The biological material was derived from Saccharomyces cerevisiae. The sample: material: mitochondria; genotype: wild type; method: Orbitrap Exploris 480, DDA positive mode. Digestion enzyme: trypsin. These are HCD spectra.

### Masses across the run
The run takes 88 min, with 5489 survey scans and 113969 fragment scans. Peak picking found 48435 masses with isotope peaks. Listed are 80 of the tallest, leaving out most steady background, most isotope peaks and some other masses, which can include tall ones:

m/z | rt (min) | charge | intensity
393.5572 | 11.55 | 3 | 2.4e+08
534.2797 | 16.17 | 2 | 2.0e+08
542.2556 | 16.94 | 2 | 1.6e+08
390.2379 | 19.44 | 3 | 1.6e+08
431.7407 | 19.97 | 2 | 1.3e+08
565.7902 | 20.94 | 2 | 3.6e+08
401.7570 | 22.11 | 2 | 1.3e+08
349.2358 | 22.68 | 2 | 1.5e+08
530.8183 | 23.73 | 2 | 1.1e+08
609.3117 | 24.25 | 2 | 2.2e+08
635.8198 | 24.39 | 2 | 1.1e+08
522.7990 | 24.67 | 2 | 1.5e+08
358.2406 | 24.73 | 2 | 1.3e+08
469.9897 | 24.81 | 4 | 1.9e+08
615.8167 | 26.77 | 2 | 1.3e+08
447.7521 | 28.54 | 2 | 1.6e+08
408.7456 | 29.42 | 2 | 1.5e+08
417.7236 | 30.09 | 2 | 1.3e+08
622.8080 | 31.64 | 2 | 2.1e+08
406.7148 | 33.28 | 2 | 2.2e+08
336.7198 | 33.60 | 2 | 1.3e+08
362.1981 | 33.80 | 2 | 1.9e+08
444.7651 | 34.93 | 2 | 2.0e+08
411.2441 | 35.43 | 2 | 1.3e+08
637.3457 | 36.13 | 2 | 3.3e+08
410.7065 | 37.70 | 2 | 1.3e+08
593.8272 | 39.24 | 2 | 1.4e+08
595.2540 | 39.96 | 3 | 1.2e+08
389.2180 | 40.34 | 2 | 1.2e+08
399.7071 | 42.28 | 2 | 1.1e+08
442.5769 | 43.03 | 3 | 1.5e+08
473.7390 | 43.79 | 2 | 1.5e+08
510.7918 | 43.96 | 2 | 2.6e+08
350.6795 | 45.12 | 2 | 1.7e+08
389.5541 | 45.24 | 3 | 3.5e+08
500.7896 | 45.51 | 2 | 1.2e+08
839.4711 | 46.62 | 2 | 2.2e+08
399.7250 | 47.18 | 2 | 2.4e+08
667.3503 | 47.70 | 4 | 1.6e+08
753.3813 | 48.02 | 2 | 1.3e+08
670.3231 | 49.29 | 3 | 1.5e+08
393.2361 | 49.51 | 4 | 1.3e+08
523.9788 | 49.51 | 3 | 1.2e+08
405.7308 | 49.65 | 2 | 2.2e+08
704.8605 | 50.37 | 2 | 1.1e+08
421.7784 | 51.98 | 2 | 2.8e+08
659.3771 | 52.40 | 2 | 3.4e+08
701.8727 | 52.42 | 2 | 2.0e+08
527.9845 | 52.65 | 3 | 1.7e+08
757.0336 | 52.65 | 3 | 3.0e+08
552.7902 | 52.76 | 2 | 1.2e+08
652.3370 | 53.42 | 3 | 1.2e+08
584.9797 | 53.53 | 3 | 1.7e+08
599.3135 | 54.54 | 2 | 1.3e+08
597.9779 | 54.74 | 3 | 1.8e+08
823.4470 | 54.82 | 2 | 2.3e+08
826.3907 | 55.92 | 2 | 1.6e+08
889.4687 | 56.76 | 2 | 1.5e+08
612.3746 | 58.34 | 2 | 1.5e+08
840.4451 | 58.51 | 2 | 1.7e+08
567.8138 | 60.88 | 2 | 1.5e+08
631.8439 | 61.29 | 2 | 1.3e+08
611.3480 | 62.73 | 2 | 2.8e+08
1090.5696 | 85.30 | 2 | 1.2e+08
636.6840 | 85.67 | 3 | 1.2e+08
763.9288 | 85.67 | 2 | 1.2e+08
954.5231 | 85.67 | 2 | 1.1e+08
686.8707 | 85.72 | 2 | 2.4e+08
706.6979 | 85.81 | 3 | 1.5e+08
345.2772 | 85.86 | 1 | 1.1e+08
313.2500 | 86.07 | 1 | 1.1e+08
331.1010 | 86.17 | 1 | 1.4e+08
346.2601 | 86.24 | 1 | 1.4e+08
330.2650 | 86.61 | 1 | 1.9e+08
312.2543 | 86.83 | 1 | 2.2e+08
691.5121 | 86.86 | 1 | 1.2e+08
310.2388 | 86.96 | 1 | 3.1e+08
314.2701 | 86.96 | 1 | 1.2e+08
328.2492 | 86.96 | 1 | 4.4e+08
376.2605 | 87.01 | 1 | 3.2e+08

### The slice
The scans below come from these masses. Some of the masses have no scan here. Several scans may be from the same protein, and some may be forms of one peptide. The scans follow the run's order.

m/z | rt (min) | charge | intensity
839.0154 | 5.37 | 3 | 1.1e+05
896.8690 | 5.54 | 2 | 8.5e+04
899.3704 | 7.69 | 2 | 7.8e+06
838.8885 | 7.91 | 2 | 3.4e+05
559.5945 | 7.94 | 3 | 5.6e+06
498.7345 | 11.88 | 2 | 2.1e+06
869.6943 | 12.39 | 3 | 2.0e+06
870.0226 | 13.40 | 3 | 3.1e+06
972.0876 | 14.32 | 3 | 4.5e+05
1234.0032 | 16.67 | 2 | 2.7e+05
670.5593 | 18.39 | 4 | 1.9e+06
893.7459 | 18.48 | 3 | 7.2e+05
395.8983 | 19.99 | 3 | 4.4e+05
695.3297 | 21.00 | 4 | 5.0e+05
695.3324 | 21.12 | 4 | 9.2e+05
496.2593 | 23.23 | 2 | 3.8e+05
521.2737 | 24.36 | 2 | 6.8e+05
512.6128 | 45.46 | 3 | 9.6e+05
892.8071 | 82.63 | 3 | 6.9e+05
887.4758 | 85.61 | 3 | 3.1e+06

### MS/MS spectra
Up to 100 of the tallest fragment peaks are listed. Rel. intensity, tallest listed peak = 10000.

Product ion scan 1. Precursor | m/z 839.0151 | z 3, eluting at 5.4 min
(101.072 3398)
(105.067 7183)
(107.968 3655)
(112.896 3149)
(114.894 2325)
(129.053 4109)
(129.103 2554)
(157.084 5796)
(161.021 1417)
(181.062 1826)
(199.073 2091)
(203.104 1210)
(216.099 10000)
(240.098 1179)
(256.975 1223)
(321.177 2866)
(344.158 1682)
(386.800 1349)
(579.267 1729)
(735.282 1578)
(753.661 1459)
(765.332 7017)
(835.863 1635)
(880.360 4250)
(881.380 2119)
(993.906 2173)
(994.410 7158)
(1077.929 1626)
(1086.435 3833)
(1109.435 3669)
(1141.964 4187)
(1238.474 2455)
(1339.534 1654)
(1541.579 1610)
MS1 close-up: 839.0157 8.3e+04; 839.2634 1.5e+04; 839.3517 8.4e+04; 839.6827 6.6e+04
Peptide candidates:
#1 SQQGQSDDKTTTEDNN[Deamidated]GEEESSK | high
Matched peaks: 321.18 -> y(3), 579.27 -> y(5), 765.33 -> y(7), 880.36 -> y(8), 994.41 -> y(9), 1109.44 -> y(10), 1238.47 -> y(11), 1339.53 -> y(12), 993.91 -> y(18)^2, 1086.44 -> y(20)^2, 216.10 -> b(2), 344.16 -> b(3), 129.10 -> y(1)-18, 1077.93 -> y(20)-17^2, 1141.96 -> y(21)-17^2, 199.07 -> b(2)-17, 203.10 -> internal TT, 101.07 -> immonium Q

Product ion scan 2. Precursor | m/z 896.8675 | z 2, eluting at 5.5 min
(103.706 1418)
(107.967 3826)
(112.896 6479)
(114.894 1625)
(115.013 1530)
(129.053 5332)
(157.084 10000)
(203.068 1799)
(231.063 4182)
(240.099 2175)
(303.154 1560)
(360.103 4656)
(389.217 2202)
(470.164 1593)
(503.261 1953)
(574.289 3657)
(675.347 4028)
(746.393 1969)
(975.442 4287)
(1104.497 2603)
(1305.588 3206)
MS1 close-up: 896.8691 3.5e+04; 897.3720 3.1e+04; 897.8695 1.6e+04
Peptide candidates:
#1 DDEQSNEDNATANNQK | high
Matched peaks: 389.22 -> y(3), 503.26 -> y(4), 574.29 -> y(5), 675.35 -> y(6), 746.39 -> y(7), 975.44 -> y(9), 1104.50 -> y(10), 1305.59 -> y(12), 231.06 -> b(2), 360.10 -> b(3), 470.16 -> b(4)-18, 203.07 -> a(2)

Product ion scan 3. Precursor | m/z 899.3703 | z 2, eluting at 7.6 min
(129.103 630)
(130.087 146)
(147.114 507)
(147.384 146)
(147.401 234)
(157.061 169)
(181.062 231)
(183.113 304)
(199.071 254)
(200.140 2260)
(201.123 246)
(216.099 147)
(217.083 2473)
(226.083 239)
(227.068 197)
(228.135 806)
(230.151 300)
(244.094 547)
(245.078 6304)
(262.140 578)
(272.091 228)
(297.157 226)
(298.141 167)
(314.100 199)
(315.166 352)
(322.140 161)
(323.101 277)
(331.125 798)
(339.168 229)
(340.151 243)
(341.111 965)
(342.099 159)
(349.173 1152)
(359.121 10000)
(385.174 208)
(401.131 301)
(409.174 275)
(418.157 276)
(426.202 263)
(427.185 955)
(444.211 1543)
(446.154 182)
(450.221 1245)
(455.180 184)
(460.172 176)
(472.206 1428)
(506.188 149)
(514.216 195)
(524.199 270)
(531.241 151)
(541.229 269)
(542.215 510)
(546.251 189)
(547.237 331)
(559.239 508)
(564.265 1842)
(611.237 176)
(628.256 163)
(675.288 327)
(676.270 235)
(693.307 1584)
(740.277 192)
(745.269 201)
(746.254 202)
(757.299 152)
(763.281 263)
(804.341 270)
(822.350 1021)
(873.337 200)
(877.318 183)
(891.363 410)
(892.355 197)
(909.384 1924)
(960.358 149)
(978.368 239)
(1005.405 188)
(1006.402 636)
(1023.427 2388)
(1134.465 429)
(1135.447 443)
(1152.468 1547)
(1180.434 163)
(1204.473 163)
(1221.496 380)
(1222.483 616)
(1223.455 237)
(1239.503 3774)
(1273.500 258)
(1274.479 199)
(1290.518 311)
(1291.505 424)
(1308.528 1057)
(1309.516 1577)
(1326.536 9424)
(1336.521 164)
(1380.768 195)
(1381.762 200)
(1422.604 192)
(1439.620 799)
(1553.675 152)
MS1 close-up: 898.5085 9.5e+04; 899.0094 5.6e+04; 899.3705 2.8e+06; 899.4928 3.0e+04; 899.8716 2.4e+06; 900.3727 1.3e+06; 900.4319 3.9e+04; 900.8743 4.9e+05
Peptide candidates:
#1 DENISSENSEENTSDK | high
Matched peaks: 147.11 -> y(1), 262.14 -> y(2), 349.17 -> y(3), 450.22 -> y(4), 564.27 -> y(5), 693.31 -> y(6), 822.35 -> y(7), 909.38 -> y(8), 1023.43 -> y(9), 1152.47 -> y(10), 1239.50 -> y(11), 1326.54 -> y(12), 1439.62 -> y(13), 1553.68 -> y(14), 245.08 -> b(2), 359.12 -> b(3), 472.21 -> b(4), 559.24 -> b(5), 129.10 -> y(1)-18, 130.09 -> y(1)-17, 546.25 -> y(5)-18, 547.24 -> y(5)-17, 804.34 -> y(7)-18, 892.36 -> y(8)-17, 1006.40 -> y(9)-17, 1134.47 -> y(10)-18, 1135.45 -> y(10)-17, 1221.50 -> y(11)-18, 1222.48 -> y(11)-17, 1308.53 -> y(12)-18, 1309.52 -> y(12)-17, 1422.60 -> y(13)-17, 227.07 -> b(2)-18, 341.11 -> b(3)-18, 342.10 -> b(3)-17, 455.18 -> b(4)-17, 541.23 -> b(5)-18, 542.22 -> b(5)-17, 628.26 -> b(6)-18, 757.30 -> b(7)-18, 217.08 -> a(2), 331.13 -> a(3), 444.21 -> a(4), 531.24 -> a(5), 183.11 -> internal IS-18, 200.14 -> internal NI-28, 201.12 -> internal IS, 216.10 -> internal NT, 226.08 -> internal EN-18, 228.14 -> internal NI, 244.09 -> internal EN, 297.16 -> internal NIS-18, 315.17 -> internal NIS, 418.16 -> internal SSEN, 460.17 -> internal ENSE

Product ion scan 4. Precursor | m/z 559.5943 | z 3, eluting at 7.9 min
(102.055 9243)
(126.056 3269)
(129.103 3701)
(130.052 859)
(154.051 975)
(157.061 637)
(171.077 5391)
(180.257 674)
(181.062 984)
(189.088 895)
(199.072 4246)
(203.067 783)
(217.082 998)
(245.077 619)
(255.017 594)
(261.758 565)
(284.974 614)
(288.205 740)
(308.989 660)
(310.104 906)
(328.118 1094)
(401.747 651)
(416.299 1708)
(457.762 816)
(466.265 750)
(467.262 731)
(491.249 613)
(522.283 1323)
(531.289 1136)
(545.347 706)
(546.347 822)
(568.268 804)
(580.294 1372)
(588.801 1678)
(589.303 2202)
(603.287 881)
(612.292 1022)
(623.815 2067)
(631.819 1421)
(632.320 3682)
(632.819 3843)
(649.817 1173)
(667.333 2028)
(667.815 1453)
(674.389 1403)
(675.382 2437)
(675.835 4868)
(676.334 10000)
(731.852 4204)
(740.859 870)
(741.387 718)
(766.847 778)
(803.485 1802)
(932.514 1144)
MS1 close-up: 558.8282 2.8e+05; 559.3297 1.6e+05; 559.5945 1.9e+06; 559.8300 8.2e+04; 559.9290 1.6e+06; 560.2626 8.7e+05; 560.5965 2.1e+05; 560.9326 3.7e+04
Peptide candidates:
#1 [Gln->pyro-Glu]-QSESSDEEKEELRK | high
Matched peaks: 416.30 -> y(3), 545.35 -> y(4), 674.39 -> y(5), 401.75 -> y(6)^2, 466.27 -> y(7)^2, 631.82 -> y(10)^2, 199.07 -> b(2), 328.12 -> b(3), 129.10 -> y(1)-18, 457.76 -> y(7)-17^2, 522.28 -> y(8)-17^2, 181.06 -> b(2)-18, 310.10 -> b(3)-18, 171.08 -> a(2), 102.06 -> immonium E

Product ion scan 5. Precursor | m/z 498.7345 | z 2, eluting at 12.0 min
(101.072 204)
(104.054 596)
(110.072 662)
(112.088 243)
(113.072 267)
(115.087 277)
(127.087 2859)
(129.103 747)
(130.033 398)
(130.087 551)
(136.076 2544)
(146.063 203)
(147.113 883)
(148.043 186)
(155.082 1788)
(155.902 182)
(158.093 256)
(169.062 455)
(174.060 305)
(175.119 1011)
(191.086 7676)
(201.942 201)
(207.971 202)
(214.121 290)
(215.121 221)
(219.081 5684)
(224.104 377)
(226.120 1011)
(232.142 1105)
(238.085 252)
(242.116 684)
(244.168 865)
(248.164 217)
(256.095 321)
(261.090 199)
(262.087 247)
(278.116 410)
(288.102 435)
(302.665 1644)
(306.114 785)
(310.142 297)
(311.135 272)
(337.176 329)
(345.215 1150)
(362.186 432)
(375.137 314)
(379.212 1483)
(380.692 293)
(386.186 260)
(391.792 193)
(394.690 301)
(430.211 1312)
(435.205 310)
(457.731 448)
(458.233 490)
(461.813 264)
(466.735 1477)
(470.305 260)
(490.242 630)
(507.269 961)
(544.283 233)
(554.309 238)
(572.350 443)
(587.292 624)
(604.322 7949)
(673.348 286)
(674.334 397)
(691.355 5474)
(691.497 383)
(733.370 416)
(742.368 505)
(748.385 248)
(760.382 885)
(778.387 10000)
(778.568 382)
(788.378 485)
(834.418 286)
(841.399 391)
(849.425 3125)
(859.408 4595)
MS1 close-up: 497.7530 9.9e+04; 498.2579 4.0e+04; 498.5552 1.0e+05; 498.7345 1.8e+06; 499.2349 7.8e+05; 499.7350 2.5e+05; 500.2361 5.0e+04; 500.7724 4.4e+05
Peptide candidates:
#1 M[Oxidation]ASSPQFGR | high
Matched peaks: 175.12 -> y(1), 232.14 -> y(2), 379.21 -> y(3), 507.27 -> y(4), 604.32 -> y(5), 302.67 -> y(5)^2, 691.36 -> y(6), 778.39 -> y(7), 849.43 -> y(8), 219.08 -> b(2), 306.11 -> b(3), 158.09 -> y(1)-17, 362.19 -> y(3)-17, 490.24 -> y(4)-17, 587.29 -> y(5)-17, 673.35 -> y(6)-18, 674.33 -> y(6)-17, 337.18 -> y(6)-18^2, 760.38 -> y(7)-18, 380.69 -> y(7)-18^2, 155.08 -> b(2)-64, 242.12 -> b(3)-64, 288.10 -> b(3)-18, 375.14 -> b(4)-18, 191.09 -> a(2), 278.12 -> a(3), 466.74 -> p-64^2, 226.12 -> internal PQ, 430.21 -> internal PQFG, 101.07 -> immonium Q, 104.05 -> immonium M, 112.09 -> immonium R-17

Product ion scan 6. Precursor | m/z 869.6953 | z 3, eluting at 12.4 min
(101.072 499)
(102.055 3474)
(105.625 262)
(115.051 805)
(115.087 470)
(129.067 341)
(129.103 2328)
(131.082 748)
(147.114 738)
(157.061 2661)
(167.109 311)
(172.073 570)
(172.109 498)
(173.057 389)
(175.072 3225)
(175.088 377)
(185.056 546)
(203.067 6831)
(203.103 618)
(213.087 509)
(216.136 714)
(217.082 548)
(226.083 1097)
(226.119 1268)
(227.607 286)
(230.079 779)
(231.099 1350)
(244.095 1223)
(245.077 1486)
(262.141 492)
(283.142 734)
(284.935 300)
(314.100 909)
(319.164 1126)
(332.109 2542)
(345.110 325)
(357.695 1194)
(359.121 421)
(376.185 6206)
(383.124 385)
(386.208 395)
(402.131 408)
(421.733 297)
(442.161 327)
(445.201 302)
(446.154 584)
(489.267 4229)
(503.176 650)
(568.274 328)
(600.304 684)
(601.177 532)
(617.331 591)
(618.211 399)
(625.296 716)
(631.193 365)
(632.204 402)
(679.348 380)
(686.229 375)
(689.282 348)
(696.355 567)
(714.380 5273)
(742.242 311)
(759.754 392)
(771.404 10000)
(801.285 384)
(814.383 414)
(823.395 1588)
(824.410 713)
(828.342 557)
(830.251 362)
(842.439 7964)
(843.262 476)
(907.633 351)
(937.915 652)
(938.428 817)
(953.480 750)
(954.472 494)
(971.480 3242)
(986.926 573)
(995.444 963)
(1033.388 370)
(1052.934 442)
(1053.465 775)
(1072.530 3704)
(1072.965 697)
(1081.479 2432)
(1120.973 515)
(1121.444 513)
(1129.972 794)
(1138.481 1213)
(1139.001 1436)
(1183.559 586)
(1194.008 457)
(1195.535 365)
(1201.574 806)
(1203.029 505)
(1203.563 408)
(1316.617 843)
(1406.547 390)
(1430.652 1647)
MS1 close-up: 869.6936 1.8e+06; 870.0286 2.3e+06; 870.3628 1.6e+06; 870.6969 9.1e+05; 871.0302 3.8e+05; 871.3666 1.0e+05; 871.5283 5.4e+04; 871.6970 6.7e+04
Peptide candidates:
#1 SDENGDDNDSKNDETEAGPQLGGDK | high
Matched peaks: 147.11 -> y(1), 262.14 -> y(2), 319.16 -> y(3), 376.19 -> y(4), 489.27 -> y(5), 617.33 -> y(6), 714.38 -> y(7), 357.70 -> y(7)^2, 771.40 -> y(8), 386.21 -> y(8)^2, 842.44 -> y(9), 971.48 -> y(10), 1072.53 -> y(11), 1201.57 -> y(12), 1316.62 -> y(13), 1430.65 -> y(14), 823.40 -> y(16)^2, 937.92 -> y(18)^2, 995.44 -> y(19)^2, 1052.93 -> y(20)^2, 1081.48 -> y(21)^2, 1138.48 -> y(22)^2, 1203.03 -> y(23)^2, 203.07 -> b(2), 332.11 -> b(3), 446.15 -> b(4), 503.18 -> b(5), 618.21 -> b(6), 129.10 -> y(1)-18, 600.30 -> y(6)-17, 696.36 -> y(7)-18, 953.48 -> y(10)-18, 954.47 -> y(10)-17, 1183.56 -> y(12)-18, 814.38 -> y(16)-18^2, 986.93 -> y(19)-17^2, 1072.97 -> y(21)-17^2, 1129.97 -> y(22)-17^2, 1194.01 -> y(23)-18^2, 185.06 -> b(2)-18, 314.10 -> b(3)-18, 601.18 -> b(6)-17, 830.25 -> b(8)-17, 759.75 -> b(14)-17^2, 175.07 -> a(2), 115.05 -> internal GG, 129.07 -> internal AG, 172.07 -> internal NG, 173.06 -> internal GD, 203.10 -> internal ET-28, 213.09 -> internal ET-18, 216.14 -> internal SK, 217.08 -> internal DE-28, 226.08 -> internal EN-18, 226.12 -> internal PQ, 230.08 -> internal DN, 231.10 -> internal ET, 244.10 -> internal EN, 245.08 -> internal DE, 283.14 -> internal GPQ, 359.12 -> internal DEN, 402.13 -> internal NGDD, 568.27 -> internal PQLGGD, 101.07 -> immonium Q, 102.06 -> immonium E

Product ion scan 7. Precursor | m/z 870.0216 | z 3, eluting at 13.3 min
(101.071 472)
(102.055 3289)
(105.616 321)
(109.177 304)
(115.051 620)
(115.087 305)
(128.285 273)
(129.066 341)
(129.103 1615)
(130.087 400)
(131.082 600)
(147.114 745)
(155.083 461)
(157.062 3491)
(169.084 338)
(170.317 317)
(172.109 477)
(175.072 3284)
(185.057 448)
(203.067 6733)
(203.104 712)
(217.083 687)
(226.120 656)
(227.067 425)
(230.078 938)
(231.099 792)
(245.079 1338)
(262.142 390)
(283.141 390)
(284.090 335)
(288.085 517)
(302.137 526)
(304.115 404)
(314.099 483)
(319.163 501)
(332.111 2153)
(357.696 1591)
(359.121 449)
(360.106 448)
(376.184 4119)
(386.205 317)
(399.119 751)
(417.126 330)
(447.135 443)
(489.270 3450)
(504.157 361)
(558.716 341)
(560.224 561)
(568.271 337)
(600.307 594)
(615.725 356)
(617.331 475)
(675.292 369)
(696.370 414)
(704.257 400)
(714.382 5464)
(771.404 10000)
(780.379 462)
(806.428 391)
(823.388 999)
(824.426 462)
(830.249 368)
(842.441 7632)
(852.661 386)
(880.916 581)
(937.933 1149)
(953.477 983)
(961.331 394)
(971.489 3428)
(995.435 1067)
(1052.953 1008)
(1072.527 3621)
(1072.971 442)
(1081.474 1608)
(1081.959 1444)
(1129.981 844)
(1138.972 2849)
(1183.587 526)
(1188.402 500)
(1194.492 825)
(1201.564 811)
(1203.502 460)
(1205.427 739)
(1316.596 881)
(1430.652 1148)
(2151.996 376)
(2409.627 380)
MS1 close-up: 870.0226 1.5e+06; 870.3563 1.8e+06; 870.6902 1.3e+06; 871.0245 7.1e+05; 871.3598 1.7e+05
Against scan 6, the neutral mass is about 0.98 Da heavier. The peaks in common include scan 6's y(12), y(13), y(14), y(16)^2, y(18)^2, y(19)^2, y(20)^2 and y(21)^2. Moved by the same mass, divided by the ion's charge: that scan's b(4) to 447.14, b(5) to 504.16, y(22)^2 to 1138.97, y(23)^2 to 1203.50.
Peptide candidates:
#1 SDEN[Deamidated]GDDNDSKNDETEAGPQLGGDK | high
Matched peaks: 147.11 -> y(1), 262.14 -> y(2), 319.16 -> y(3), 376.18 -> y(4), 489.27 -> y(5), 617.33 -> y(6), 714.38 -> y(7), 357.70 -> y(7)^2, 771.40 -> y(8), 386.21 -> y(8)^2, 842.44 -> y(9), 971.49 -> y(10), 1072.53 -> y(11), 1201.56 -> y(12), 1316.60 -> y(13), 1430.65 -> y(14), 823.39 -> y(16)^2, 880.92 -> y(17)^2, 937.93 -> y(18)^2, 995.44 -> y(19)^2, 1052.95 -> y(20)^2, 1081.47 -> y(21)^2, 1138.97 -> y(22)^2, 1203.50 -> y(23)^2, 203.07 -> b(2), 332.11 -> b(3), 447.14 -> b(4), 504.16 -> b(5), 704.26 -> b(13)^2, 129.10 -> y(1)-18, 130.09 -> y(1)-17, 302.14 -> y(3)-17, 600.31 -> y(6)-17, 696.37 -> y(7)-18, 824.43 -> y(9)-18, 953.48 -> y(10)-18, 1183.59 -> y(12)-18, 1072.97 -> y(21)-17^2, 1129.98 -> y(22)-18^2, 1194.49 -> y(23)-18^2, 185.06 -> b(2)-18, 314.10 -> b(3)-18, 830.25 -> b(8)-18, 175.07 -> a(2), 304.12 -> a(3), 115.05 -> internal GG, 129.07 -> internal AG, 155.08 -> internal GP, 203.10 -> internal ET-28, 217.08 -> internal DE-28, 226.12 -> internal PQ, 227.07 -> internal DE-18, 230.08 -> internal DN, 231.10 -> internal ET, 245.08 -> internal DE, 283.14 -> internal GPQ, 288.09 -> internal N[Deamidated]GD, 359.12 -> internal NDE, 360.11 -> internal DEN[Deamidated], 417.13 -> internal DEN[Deamidated]G, 568.27 -> internal PQLGGD, 101.07 -> immonium Q, 102.06 -> immonium E

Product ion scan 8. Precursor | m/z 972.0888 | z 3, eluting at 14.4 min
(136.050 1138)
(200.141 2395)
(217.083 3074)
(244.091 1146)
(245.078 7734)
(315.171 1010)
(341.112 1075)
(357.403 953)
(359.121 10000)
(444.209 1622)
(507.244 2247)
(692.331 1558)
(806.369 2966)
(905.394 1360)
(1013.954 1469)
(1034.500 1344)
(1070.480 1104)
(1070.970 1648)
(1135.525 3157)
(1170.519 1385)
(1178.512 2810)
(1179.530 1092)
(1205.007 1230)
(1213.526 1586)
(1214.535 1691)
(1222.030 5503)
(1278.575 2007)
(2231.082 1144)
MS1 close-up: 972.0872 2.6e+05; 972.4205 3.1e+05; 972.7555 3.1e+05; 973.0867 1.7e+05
Peptide candidates:
#1 DENISSENSEENTSDKTLDNNAGSSEK | fairly high
Matched peaks: 507.24 -> y(5), 692.33 -> y(7), 806.37 -> y(8), 1135.53 -> y(11), 1070.48 -> y(20)^2, 1178.51 -> y(22)^2, 1222.03 -> y(23)^2, 1278.58 -> y(24)^2, 245.08 -> b(2), 359.12 -> b(3), 1213.53 -> y(23)-17^2, 341.11 -> b(3)-18, 217.08 -> a(2), 444.21 -> internal ENIS

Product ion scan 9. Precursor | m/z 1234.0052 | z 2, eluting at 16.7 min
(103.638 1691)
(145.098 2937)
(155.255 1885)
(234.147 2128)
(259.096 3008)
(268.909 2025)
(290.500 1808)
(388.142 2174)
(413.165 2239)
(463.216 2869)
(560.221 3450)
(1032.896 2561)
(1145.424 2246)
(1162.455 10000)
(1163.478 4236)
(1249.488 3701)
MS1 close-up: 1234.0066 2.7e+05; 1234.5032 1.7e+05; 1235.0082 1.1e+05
Peptide candidates:
#1 TAEEELSSGGEQSPENEDDNDSK | low
Matched peaks: 234.15 -> y(2), 463.22 -> y(4), 1162.46 -> y(10), 1249.49 -> y(11), 560.22 -> b(5), 1145.42 -> y(10)-17, 413.17 -> b(4)-18, 145.10 -> a(2), 259.10 -> internal EE

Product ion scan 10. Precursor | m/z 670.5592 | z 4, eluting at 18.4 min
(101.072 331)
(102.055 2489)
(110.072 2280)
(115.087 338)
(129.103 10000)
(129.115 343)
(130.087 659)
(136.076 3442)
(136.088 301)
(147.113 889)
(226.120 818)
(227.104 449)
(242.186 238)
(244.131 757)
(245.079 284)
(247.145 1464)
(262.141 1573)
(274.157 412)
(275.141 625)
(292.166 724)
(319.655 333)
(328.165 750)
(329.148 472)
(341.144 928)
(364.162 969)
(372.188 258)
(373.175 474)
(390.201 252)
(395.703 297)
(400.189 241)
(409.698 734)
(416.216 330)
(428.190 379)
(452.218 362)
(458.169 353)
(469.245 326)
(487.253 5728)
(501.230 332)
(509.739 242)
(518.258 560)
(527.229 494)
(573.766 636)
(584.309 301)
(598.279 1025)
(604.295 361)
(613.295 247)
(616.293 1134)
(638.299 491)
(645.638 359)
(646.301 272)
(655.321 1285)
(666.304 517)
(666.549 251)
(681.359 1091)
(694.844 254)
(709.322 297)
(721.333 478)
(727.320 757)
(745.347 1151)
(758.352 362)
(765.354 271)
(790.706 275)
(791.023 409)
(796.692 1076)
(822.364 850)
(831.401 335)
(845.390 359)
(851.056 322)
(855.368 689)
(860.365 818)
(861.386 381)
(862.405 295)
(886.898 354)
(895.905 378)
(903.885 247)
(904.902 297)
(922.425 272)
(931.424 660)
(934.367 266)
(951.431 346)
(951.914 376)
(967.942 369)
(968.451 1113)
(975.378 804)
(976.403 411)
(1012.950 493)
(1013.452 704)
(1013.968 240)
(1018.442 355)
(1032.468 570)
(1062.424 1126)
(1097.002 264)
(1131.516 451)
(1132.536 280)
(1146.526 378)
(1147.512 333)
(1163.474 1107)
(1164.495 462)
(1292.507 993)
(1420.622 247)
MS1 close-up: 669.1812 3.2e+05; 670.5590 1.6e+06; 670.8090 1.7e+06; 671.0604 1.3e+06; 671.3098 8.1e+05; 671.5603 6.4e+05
Peptide candidates:
#1 KYPEHYAEQLKETSDDEEPQDK | high
Matched peaks: 147.11 -> y(1), 262.14 -> y(2), 390.20 -> y(3), 487.25 -> y(4), 244.13 -> y(4)^2, 616.29 -> y(5), 745.35 -> y(6), 373.18 -> y(6)^2, 860.37 -> y(7), 975.38 -> y(8), 1062.42 -> y(9), 1163.47 -> y(10), 1292.51 -> y(11), 1420.62 -> y(12), 895.91 -> y(15)^2, 931.42 -> y(16)^2, 1012.95 -> y(17)^2, 721.33 -> y(18)^3, 796.69 -> y(20)^3, 851.06 -> y(21)^3, 292.17 -> b(2), 518.26 -> b(4), 655.32 -> b(5), 328.17 -> b(5)^2, 409.70 -> b(6)^2, 509.74 -> b(8)^2, 1146.53 -> b(9), 573.77 -> b(9)^2, 967.94 -> b(16)^2, 645.64 -> b(16)^3, 1032.47 -> b(17)^2, 1097.00 -> b(18)^2, 129.10 -> y(1)-18, 130.09 -> y(1)-17, 469.25 -> y(4)-18, 598.28 -> y(5)-18, 727.32 -> y(6)-18, 364.16 -> y(6)-18^2, 758.35 -> y(13)-18^2, 822.36 -> y(14)-18^2, 886.90 -> y(15)-18^2, 922.43 -> y(16)-18^2, 274.16 -> b(2)-18, 275.14 -> b(2)-17, 372.19 -> b(3)-17, 501.23 -> b(4)-17, 638.30 -> b(5)-17, 319.66 -> b(5)-17^2, 666.30 -> p-17^4, 226.12 -> internal PQ, 227.10 -> internal PE, 242.19 -> internal LK, 245.08 -> internal DE, 329.15 -> internal AEQ, 341.14 -> internal PQD, 527.23 -> internal YPEH, 101.07 -> immonium Q, 102.06 -> immonium E, 110.07 -> immonium H, 136.08 -> immonium Y, 666.55 -> p-17^4 13C, 1013.45 -> y(17)^2 13C

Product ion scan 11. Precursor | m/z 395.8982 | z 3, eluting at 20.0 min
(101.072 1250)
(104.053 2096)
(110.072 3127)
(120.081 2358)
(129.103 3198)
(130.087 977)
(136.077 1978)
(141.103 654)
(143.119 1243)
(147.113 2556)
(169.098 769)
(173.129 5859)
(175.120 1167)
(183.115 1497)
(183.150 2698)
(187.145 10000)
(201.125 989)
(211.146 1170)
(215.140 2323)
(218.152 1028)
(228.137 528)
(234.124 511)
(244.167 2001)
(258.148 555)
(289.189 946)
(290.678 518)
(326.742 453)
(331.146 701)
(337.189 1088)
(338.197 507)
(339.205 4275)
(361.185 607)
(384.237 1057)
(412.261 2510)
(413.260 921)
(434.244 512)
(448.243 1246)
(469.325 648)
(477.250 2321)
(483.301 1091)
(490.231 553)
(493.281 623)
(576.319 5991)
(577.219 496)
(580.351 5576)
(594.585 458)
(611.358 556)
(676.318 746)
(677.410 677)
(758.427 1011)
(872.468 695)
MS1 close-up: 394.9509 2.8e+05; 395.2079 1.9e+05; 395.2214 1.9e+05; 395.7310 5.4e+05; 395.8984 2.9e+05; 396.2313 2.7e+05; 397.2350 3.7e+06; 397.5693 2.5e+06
Peptide candidates:
#1 SLLNFQAHKK | high
Matched peaks: 147.11 -> y(1), 412.26 -> y(3), 483.30 -> y(4), 611.36 -> y(5), 758.43 -> y(6), 872.47 -> y(7), 493.28 -> y(8)^2, 201.13 -> b(2), 129.10 -> y(1)-18, 130.09 -> y(1)-17, 183.12 -> b(2)-18, 173.13 -> a(2), 101.07 -> immonium Q, 110.07 -> immonium H, 120.08 -> immonium F

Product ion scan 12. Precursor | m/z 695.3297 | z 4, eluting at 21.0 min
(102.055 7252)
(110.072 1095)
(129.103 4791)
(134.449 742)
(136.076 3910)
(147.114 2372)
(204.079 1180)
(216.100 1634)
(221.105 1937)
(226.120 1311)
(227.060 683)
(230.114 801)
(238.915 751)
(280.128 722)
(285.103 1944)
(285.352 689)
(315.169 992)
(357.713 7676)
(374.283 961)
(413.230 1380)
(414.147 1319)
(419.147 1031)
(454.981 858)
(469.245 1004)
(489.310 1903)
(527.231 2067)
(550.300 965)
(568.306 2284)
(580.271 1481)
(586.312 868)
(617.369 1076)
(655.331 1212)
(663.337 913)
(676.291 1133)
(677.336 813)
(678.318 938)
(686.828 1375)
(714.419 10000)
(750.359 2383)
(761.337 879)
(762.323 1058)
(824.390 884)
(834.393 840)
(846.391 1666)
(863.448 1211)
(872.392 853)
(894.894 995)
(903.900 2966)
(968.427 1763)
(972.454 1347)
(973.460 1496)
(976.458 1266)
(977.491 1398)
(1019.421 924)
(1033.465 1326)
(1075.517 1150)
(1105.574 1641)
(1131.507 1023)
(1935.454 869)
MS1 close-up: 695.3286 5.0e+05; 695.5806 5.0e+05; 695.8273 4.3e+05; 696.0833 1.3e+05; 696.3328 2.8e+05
Peptide candidates:
#1 YPEHYAEQLKETSDDEEPQDKVK | high
Matched peaks: 147.11 -> y(1), 374.28 -> y(3), 489.31 -> y(4), 617.37 -> y(5), 714.42 -> y(6), 357.71 -> y(6)^2, 824.39 -> y(14)^2, 527.23 -> b(4), 761.34 -> b(6), 1131.51 -> b(9), 846.39 -> b(14)^2, 903.90 -> b(15)^2, 968.43 -> b(16)^2, 129.10 -> y(1)-18, 413.23 -> y(7)-18^2, 686.83 -> y(12)-18^2, 894.89 -> b(15)-18^2, 226.12 -> internal PQ, 419.15 -> internal TSDD, 469.25 -> internal PQDK, 102.06 -> immonium E, 110.07 -> immonium H, 136.08 -> immonium Y

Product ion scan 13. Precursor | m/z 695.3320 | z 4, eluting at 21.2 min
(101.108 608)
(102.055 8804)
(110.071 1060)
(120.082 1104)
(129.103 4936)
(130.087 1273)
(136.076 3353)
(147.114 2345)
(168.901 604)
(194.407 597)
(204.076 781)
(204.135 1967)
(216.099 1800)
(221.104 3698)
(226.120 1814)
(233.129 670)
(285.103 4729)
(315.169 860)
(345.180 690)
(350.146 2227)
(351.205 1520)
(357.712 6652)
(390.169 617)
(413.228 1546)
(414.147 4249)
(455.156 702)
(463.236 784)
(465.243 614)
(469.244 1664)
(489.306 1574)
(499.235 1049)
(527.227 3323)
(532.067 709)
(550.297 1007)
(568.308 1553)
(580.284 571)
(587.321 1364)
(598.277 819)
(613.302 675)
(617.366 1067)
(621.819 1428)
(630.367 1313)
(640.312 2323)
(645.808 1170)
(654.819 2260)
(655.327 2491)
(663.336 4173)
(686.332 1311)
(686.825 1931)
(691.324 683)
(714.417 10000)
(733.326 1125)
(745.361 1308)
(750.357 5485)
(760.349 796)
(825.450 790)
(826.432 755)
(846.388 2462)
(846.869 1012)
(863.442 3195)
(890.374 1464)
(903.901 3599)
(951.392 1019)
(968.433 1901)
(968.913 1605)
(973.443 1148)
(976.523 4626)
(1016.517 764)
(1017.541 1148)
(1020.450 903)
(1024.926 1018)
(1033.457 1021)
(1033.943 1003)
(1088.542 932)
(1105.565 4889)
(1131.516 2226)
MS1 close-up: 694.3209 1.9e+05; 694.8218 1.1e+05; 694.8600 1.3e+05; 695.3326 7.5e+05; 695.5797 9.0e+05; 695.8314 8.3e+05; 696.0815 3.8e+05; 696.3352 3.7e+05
The same precursor as scan 12 and at about the same time. Recurring here: that scan's b(14)^2, b(15)^2, b(16)^2, y(1), y(4), y(5), y(6) and y(6)^2.
Peptide candidates:
#1 YPEHYAEQLKETSDDEEPQDKVK | fairly high
Matched peaks: 147.11 -> y(1), 489.31 -> y(4), 617.37 -> y(5), 714.42 -> y(6), 357.71 -> y(6)^2, 760.35 -> y(13)^2, 390.17 -> b(3), 527.23 -> b(4), 890.37 -> b(7), 1131.52 -> b(9), 745.36 -> b(12)^2, 846.39 -> b(14)^2, 903.90 -> b(15)^2, 968.43 -> b(16)^2, 129.10 -> y(1)-18, 130.09 -> y(1)-17, 825.45 -> y(7)-18, 826.43 -> y(7)-17, 413.23 -> y(7)-18^2, 686.83 -> y(12)-18^2, 233.13 -> a(2), 499.24 -> a(4), 469.24 -> internal PQDK, 101.11 -> immonium K, 102.06 -> immonium E, 110.07 -> immonium H, 136.08 -> immonium Y

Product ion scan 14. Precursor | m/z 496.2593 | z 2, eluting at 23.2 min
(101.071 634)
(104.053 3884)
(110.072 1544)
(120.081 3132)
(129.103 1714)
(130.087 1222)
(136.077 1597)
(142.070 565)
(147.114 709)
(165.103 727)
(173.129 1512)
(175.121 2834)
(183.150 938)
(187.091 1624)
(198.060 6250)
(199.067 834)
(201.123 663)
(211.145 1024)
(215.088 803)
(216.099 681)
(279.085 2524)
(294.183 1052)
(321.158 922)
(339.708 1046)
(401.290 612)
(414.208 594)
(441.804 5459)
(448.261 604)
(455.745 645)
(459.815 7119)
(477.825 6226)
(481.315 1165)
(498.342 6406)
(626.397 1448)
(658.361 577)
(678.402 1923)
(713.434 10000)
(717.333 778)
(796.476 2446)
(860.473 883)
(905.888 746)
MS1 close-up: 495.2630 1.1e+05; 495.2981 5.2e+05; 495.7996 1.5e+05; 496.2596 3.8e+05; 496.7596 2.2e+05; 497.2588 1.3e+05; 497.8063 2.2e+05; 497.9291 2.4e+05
Peptide candidates:
#1 MM[Oxidation]SQPLLR | fairly high
#2 M[Oxidation]MSQPLLR | very low
Localization is not certain.
Matched peaks for the first candidate: 175.12 -> y(1), 401.29 -> y(3), 498.34 -> y(4), 626.40 -> y(5), 713.43 -> y(6), 860.47 -> y(7), 279.09 -> b(2), 481.32 -> y(4)-17, 796.48 -> y(7)-64, 215.09 -> b(2)-64, 101.07 -> immonium Q, 104.05 -> immonium M

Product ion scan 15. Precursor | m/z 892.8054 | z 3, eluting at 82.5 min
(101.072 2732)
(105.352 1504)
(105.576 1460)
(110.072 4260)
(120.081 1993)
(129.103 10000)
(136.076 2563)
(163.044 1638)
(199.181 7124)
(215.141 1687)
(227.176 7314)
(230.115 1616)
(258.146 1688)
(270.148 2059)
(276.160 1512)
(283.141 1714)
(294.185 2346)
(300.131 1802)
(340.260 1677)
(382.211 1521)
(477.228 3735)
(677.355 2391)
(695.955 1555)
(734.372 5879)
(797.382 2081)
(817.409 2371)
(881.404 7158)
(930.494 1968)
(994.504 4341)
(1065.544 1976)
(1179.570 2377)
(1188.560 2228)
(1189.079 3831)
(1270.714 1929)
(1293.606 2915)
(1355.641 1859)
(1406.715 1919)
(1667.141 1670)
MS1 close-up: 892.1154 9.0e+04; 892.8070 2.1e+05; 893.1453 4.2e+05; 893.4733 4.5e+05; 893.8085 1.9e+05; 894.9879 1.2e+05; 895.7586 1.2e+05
Peptide candidates:
#1 LLLSGNTTLQTQINNAIM[Oxidation]GSLSNEK | high
Matched peaks: 276.16 -> y(2), 477.23 -> y(4), 677.36 -> y(6), 734.37 -> y(7), 881.40 -> y(8), 994.50 -> y(9), 1065.54 -> y(10), 1179.57 -> y(11), 1293.61 -> y(12), 1406.72 -> y(13), 227.18 -> b(2), 340.26 -> b(3), 1270.71 -> b(12), 129.10 -> y(1)-18, 258.15 -> y(2)-18, 230.12 -> y(4)-18^2, 817.41 -> y(8)-64, 930.49 -> y(9)-64, 199.18 -> a(2), 215.14 -> internal TL, 300.13 -> internal NNA, 101.07 -> immonium Q

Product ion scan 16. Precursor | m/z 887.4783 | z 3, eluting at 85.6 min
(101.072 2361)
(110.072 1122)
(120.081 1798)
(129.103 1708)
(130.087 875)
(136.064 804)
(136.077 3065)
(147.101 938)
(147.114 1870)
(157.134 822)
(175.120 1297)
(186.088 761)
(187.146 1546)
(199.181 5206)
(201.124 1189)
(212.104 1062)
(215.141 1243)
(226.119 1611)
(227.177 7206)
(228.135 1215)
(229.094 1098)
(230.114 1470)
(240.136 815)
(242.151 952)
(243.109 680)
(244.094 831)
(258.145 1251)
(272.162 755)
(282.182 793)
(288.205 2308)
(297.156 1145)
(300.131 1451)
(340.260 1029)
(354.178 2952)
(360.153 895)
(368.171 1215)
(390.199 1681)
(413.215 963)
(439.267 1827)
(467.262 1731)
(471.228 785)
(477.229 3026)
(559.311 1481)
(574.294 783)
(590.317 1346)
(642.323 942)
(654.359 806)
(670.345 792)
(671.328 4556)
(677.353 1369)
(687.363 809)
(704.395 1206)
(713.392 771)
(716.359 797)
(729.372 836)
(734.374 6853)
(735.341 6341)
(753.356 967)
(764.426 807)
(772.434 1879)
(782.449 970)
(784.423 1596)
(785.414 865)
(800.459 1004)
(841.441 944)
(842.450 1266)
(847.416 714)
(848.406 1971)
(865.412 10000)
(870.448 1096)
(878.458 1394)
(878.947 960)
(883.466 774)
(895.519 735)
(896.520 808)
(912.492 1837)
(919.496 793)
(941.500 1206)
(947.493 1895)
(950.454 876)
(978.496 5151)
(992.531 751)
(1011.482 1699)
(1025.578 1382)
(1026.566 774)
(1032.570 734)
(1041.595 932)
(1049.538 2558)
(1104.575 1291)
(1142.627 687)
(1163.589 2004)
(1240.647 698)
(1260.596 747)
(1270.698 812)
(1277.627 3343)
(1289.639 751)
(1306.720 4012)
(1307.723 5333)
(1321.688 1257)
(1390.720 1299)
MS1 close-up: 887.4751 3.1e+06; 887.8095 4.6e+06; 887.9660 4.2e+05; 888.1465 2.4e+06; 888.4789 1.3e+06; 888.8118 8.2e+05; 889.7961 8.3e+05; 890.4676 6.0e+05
Compared with scan 15, this peptide measures about 15.98 Da lighter. Recurring here: scan 15's b(2), b(3), b(12), y(4), y(6) and y(7). Moved by the same mass: scan 15's y(8) to 865.41, y(11) to 1163.59, y(12) to 1277.63, y(13) to 1390.72.
Peptide candidates:
#1 LLLSGNTTLQTQINNAIMGSLSNEK | fairly high
Matched peaks: 147.11 -> y(1), 390.20 -> y(3), 477.23 -> y(4), 590.32 -> y(5), 677.35 -> y(6), 734.37 -> y(7), 865.41 -> y(8), 978.50 -> y(9), 1049.54 -> y(10), 1163.59 -> y(11), 1277.63 -> y(12), 1390.72 -> y(13), 227.18 -> b(2), 340.26 -> b(3), 800.46 -> b(8), 1041.60 -> b(10), 1142.63 -> b(11), 1270.70 -> b(12), 129.10 -> y(1)-18, 130.09 -> y(1)-17, 258.15 -> y(2)-18, 230.11 -> y(4)-18^2, 716.36 -> y(7)-18, 1260.60 -> y(12)-17, 782.45 -> b(8)-18, 895.52 -> b(9)-18, 896.52 -> b(9)-17, 199.18 -> a(2), 300.13 -> internal NNA, 360.15 -> internal SGNT, 413.22 -> internal INNA, 101.07 -> immonium Q

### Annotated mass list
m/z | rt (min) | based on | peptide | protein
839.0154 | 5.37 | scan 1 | SQQGQSDDKTTTEDNN[Deamidated]GEEESSK | MIA40
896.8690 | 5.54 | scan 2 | DDEQSNEDNATANNQK | MIA40
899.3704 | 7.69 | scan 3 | DENISSENSEENTSDK | MIA40
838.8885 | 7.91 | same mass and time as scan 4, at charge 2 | [Gln->pyro-Glu]-QSESSDEEKEELRK | MIA40
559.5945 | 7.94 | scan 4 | [Gln->pyro-Glu]-QSESSDEEKEELRK | MIA40
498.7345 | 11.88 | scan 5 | M[Oxidation]ASSPQFGR | MIA40
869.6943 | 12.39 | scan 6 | SDENGDDNDSKNDETEAGPQLGGDK | MIA40
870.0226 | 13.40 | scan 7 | SDEN[Deamidated]GDDNDSKNDETEAGPQLGGDK | MIA40
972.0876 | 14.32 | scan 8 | DENISSENSEENTSDKTLDNNAGSSEK | MIA40
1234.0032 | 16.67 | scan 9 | TAEEELSSGGEQSPENEDDNDSK (uncertain) | MIA40 (or a close relative), if the peptide is right
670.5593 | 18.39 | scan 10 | KYPEHYAEQLKETSDDEEPQDK | MIA40
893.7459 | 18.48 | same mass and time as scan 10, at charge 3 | KYPEHYAEQLKETSDDEEPQDK | MIA40
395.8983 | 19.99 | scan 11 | SLLNFQAHKK | PET123
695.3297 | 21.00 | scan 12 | YPEHYAEQLKETSDDEEPQDKVK | MIA40
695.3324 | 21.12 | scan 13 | YPEHYAEQLKETSDDEEPQDKVK | MIA40
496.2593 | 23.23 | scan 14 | MM[Oxidation]SQPLLR (site uncertain) | PET123
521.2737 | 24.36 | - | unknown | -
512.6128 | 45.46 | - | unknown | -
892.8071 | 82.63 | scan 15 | LLLSGNTTLQTQINNAIM[Oxidation]GSLSNEK | PET123
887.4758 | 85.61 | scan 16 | LLLSGNTTLQTQINNAIMGSLSNEK | PET123

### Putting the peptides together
- Scans 1, 2, 3, 4, 5, 6, 7, 8, 10, 12 and 13: 9 peptides of Mitochondrial intermembrane space import and assembly protein 40 (MIA40, P36046). These scans cover residues 32-40, 105-129, 166-208, 219-241, 253-266 and 343-366 of its 403 residues. Scan 9 may belong here too.
- Scans 11, 14, 15 and 16: 3 peptides of Small ribosomal subunit protein mS26 (PET123, P17558). These scans cover residues 159-166, 185-194 and 249-273 of its 318 residues.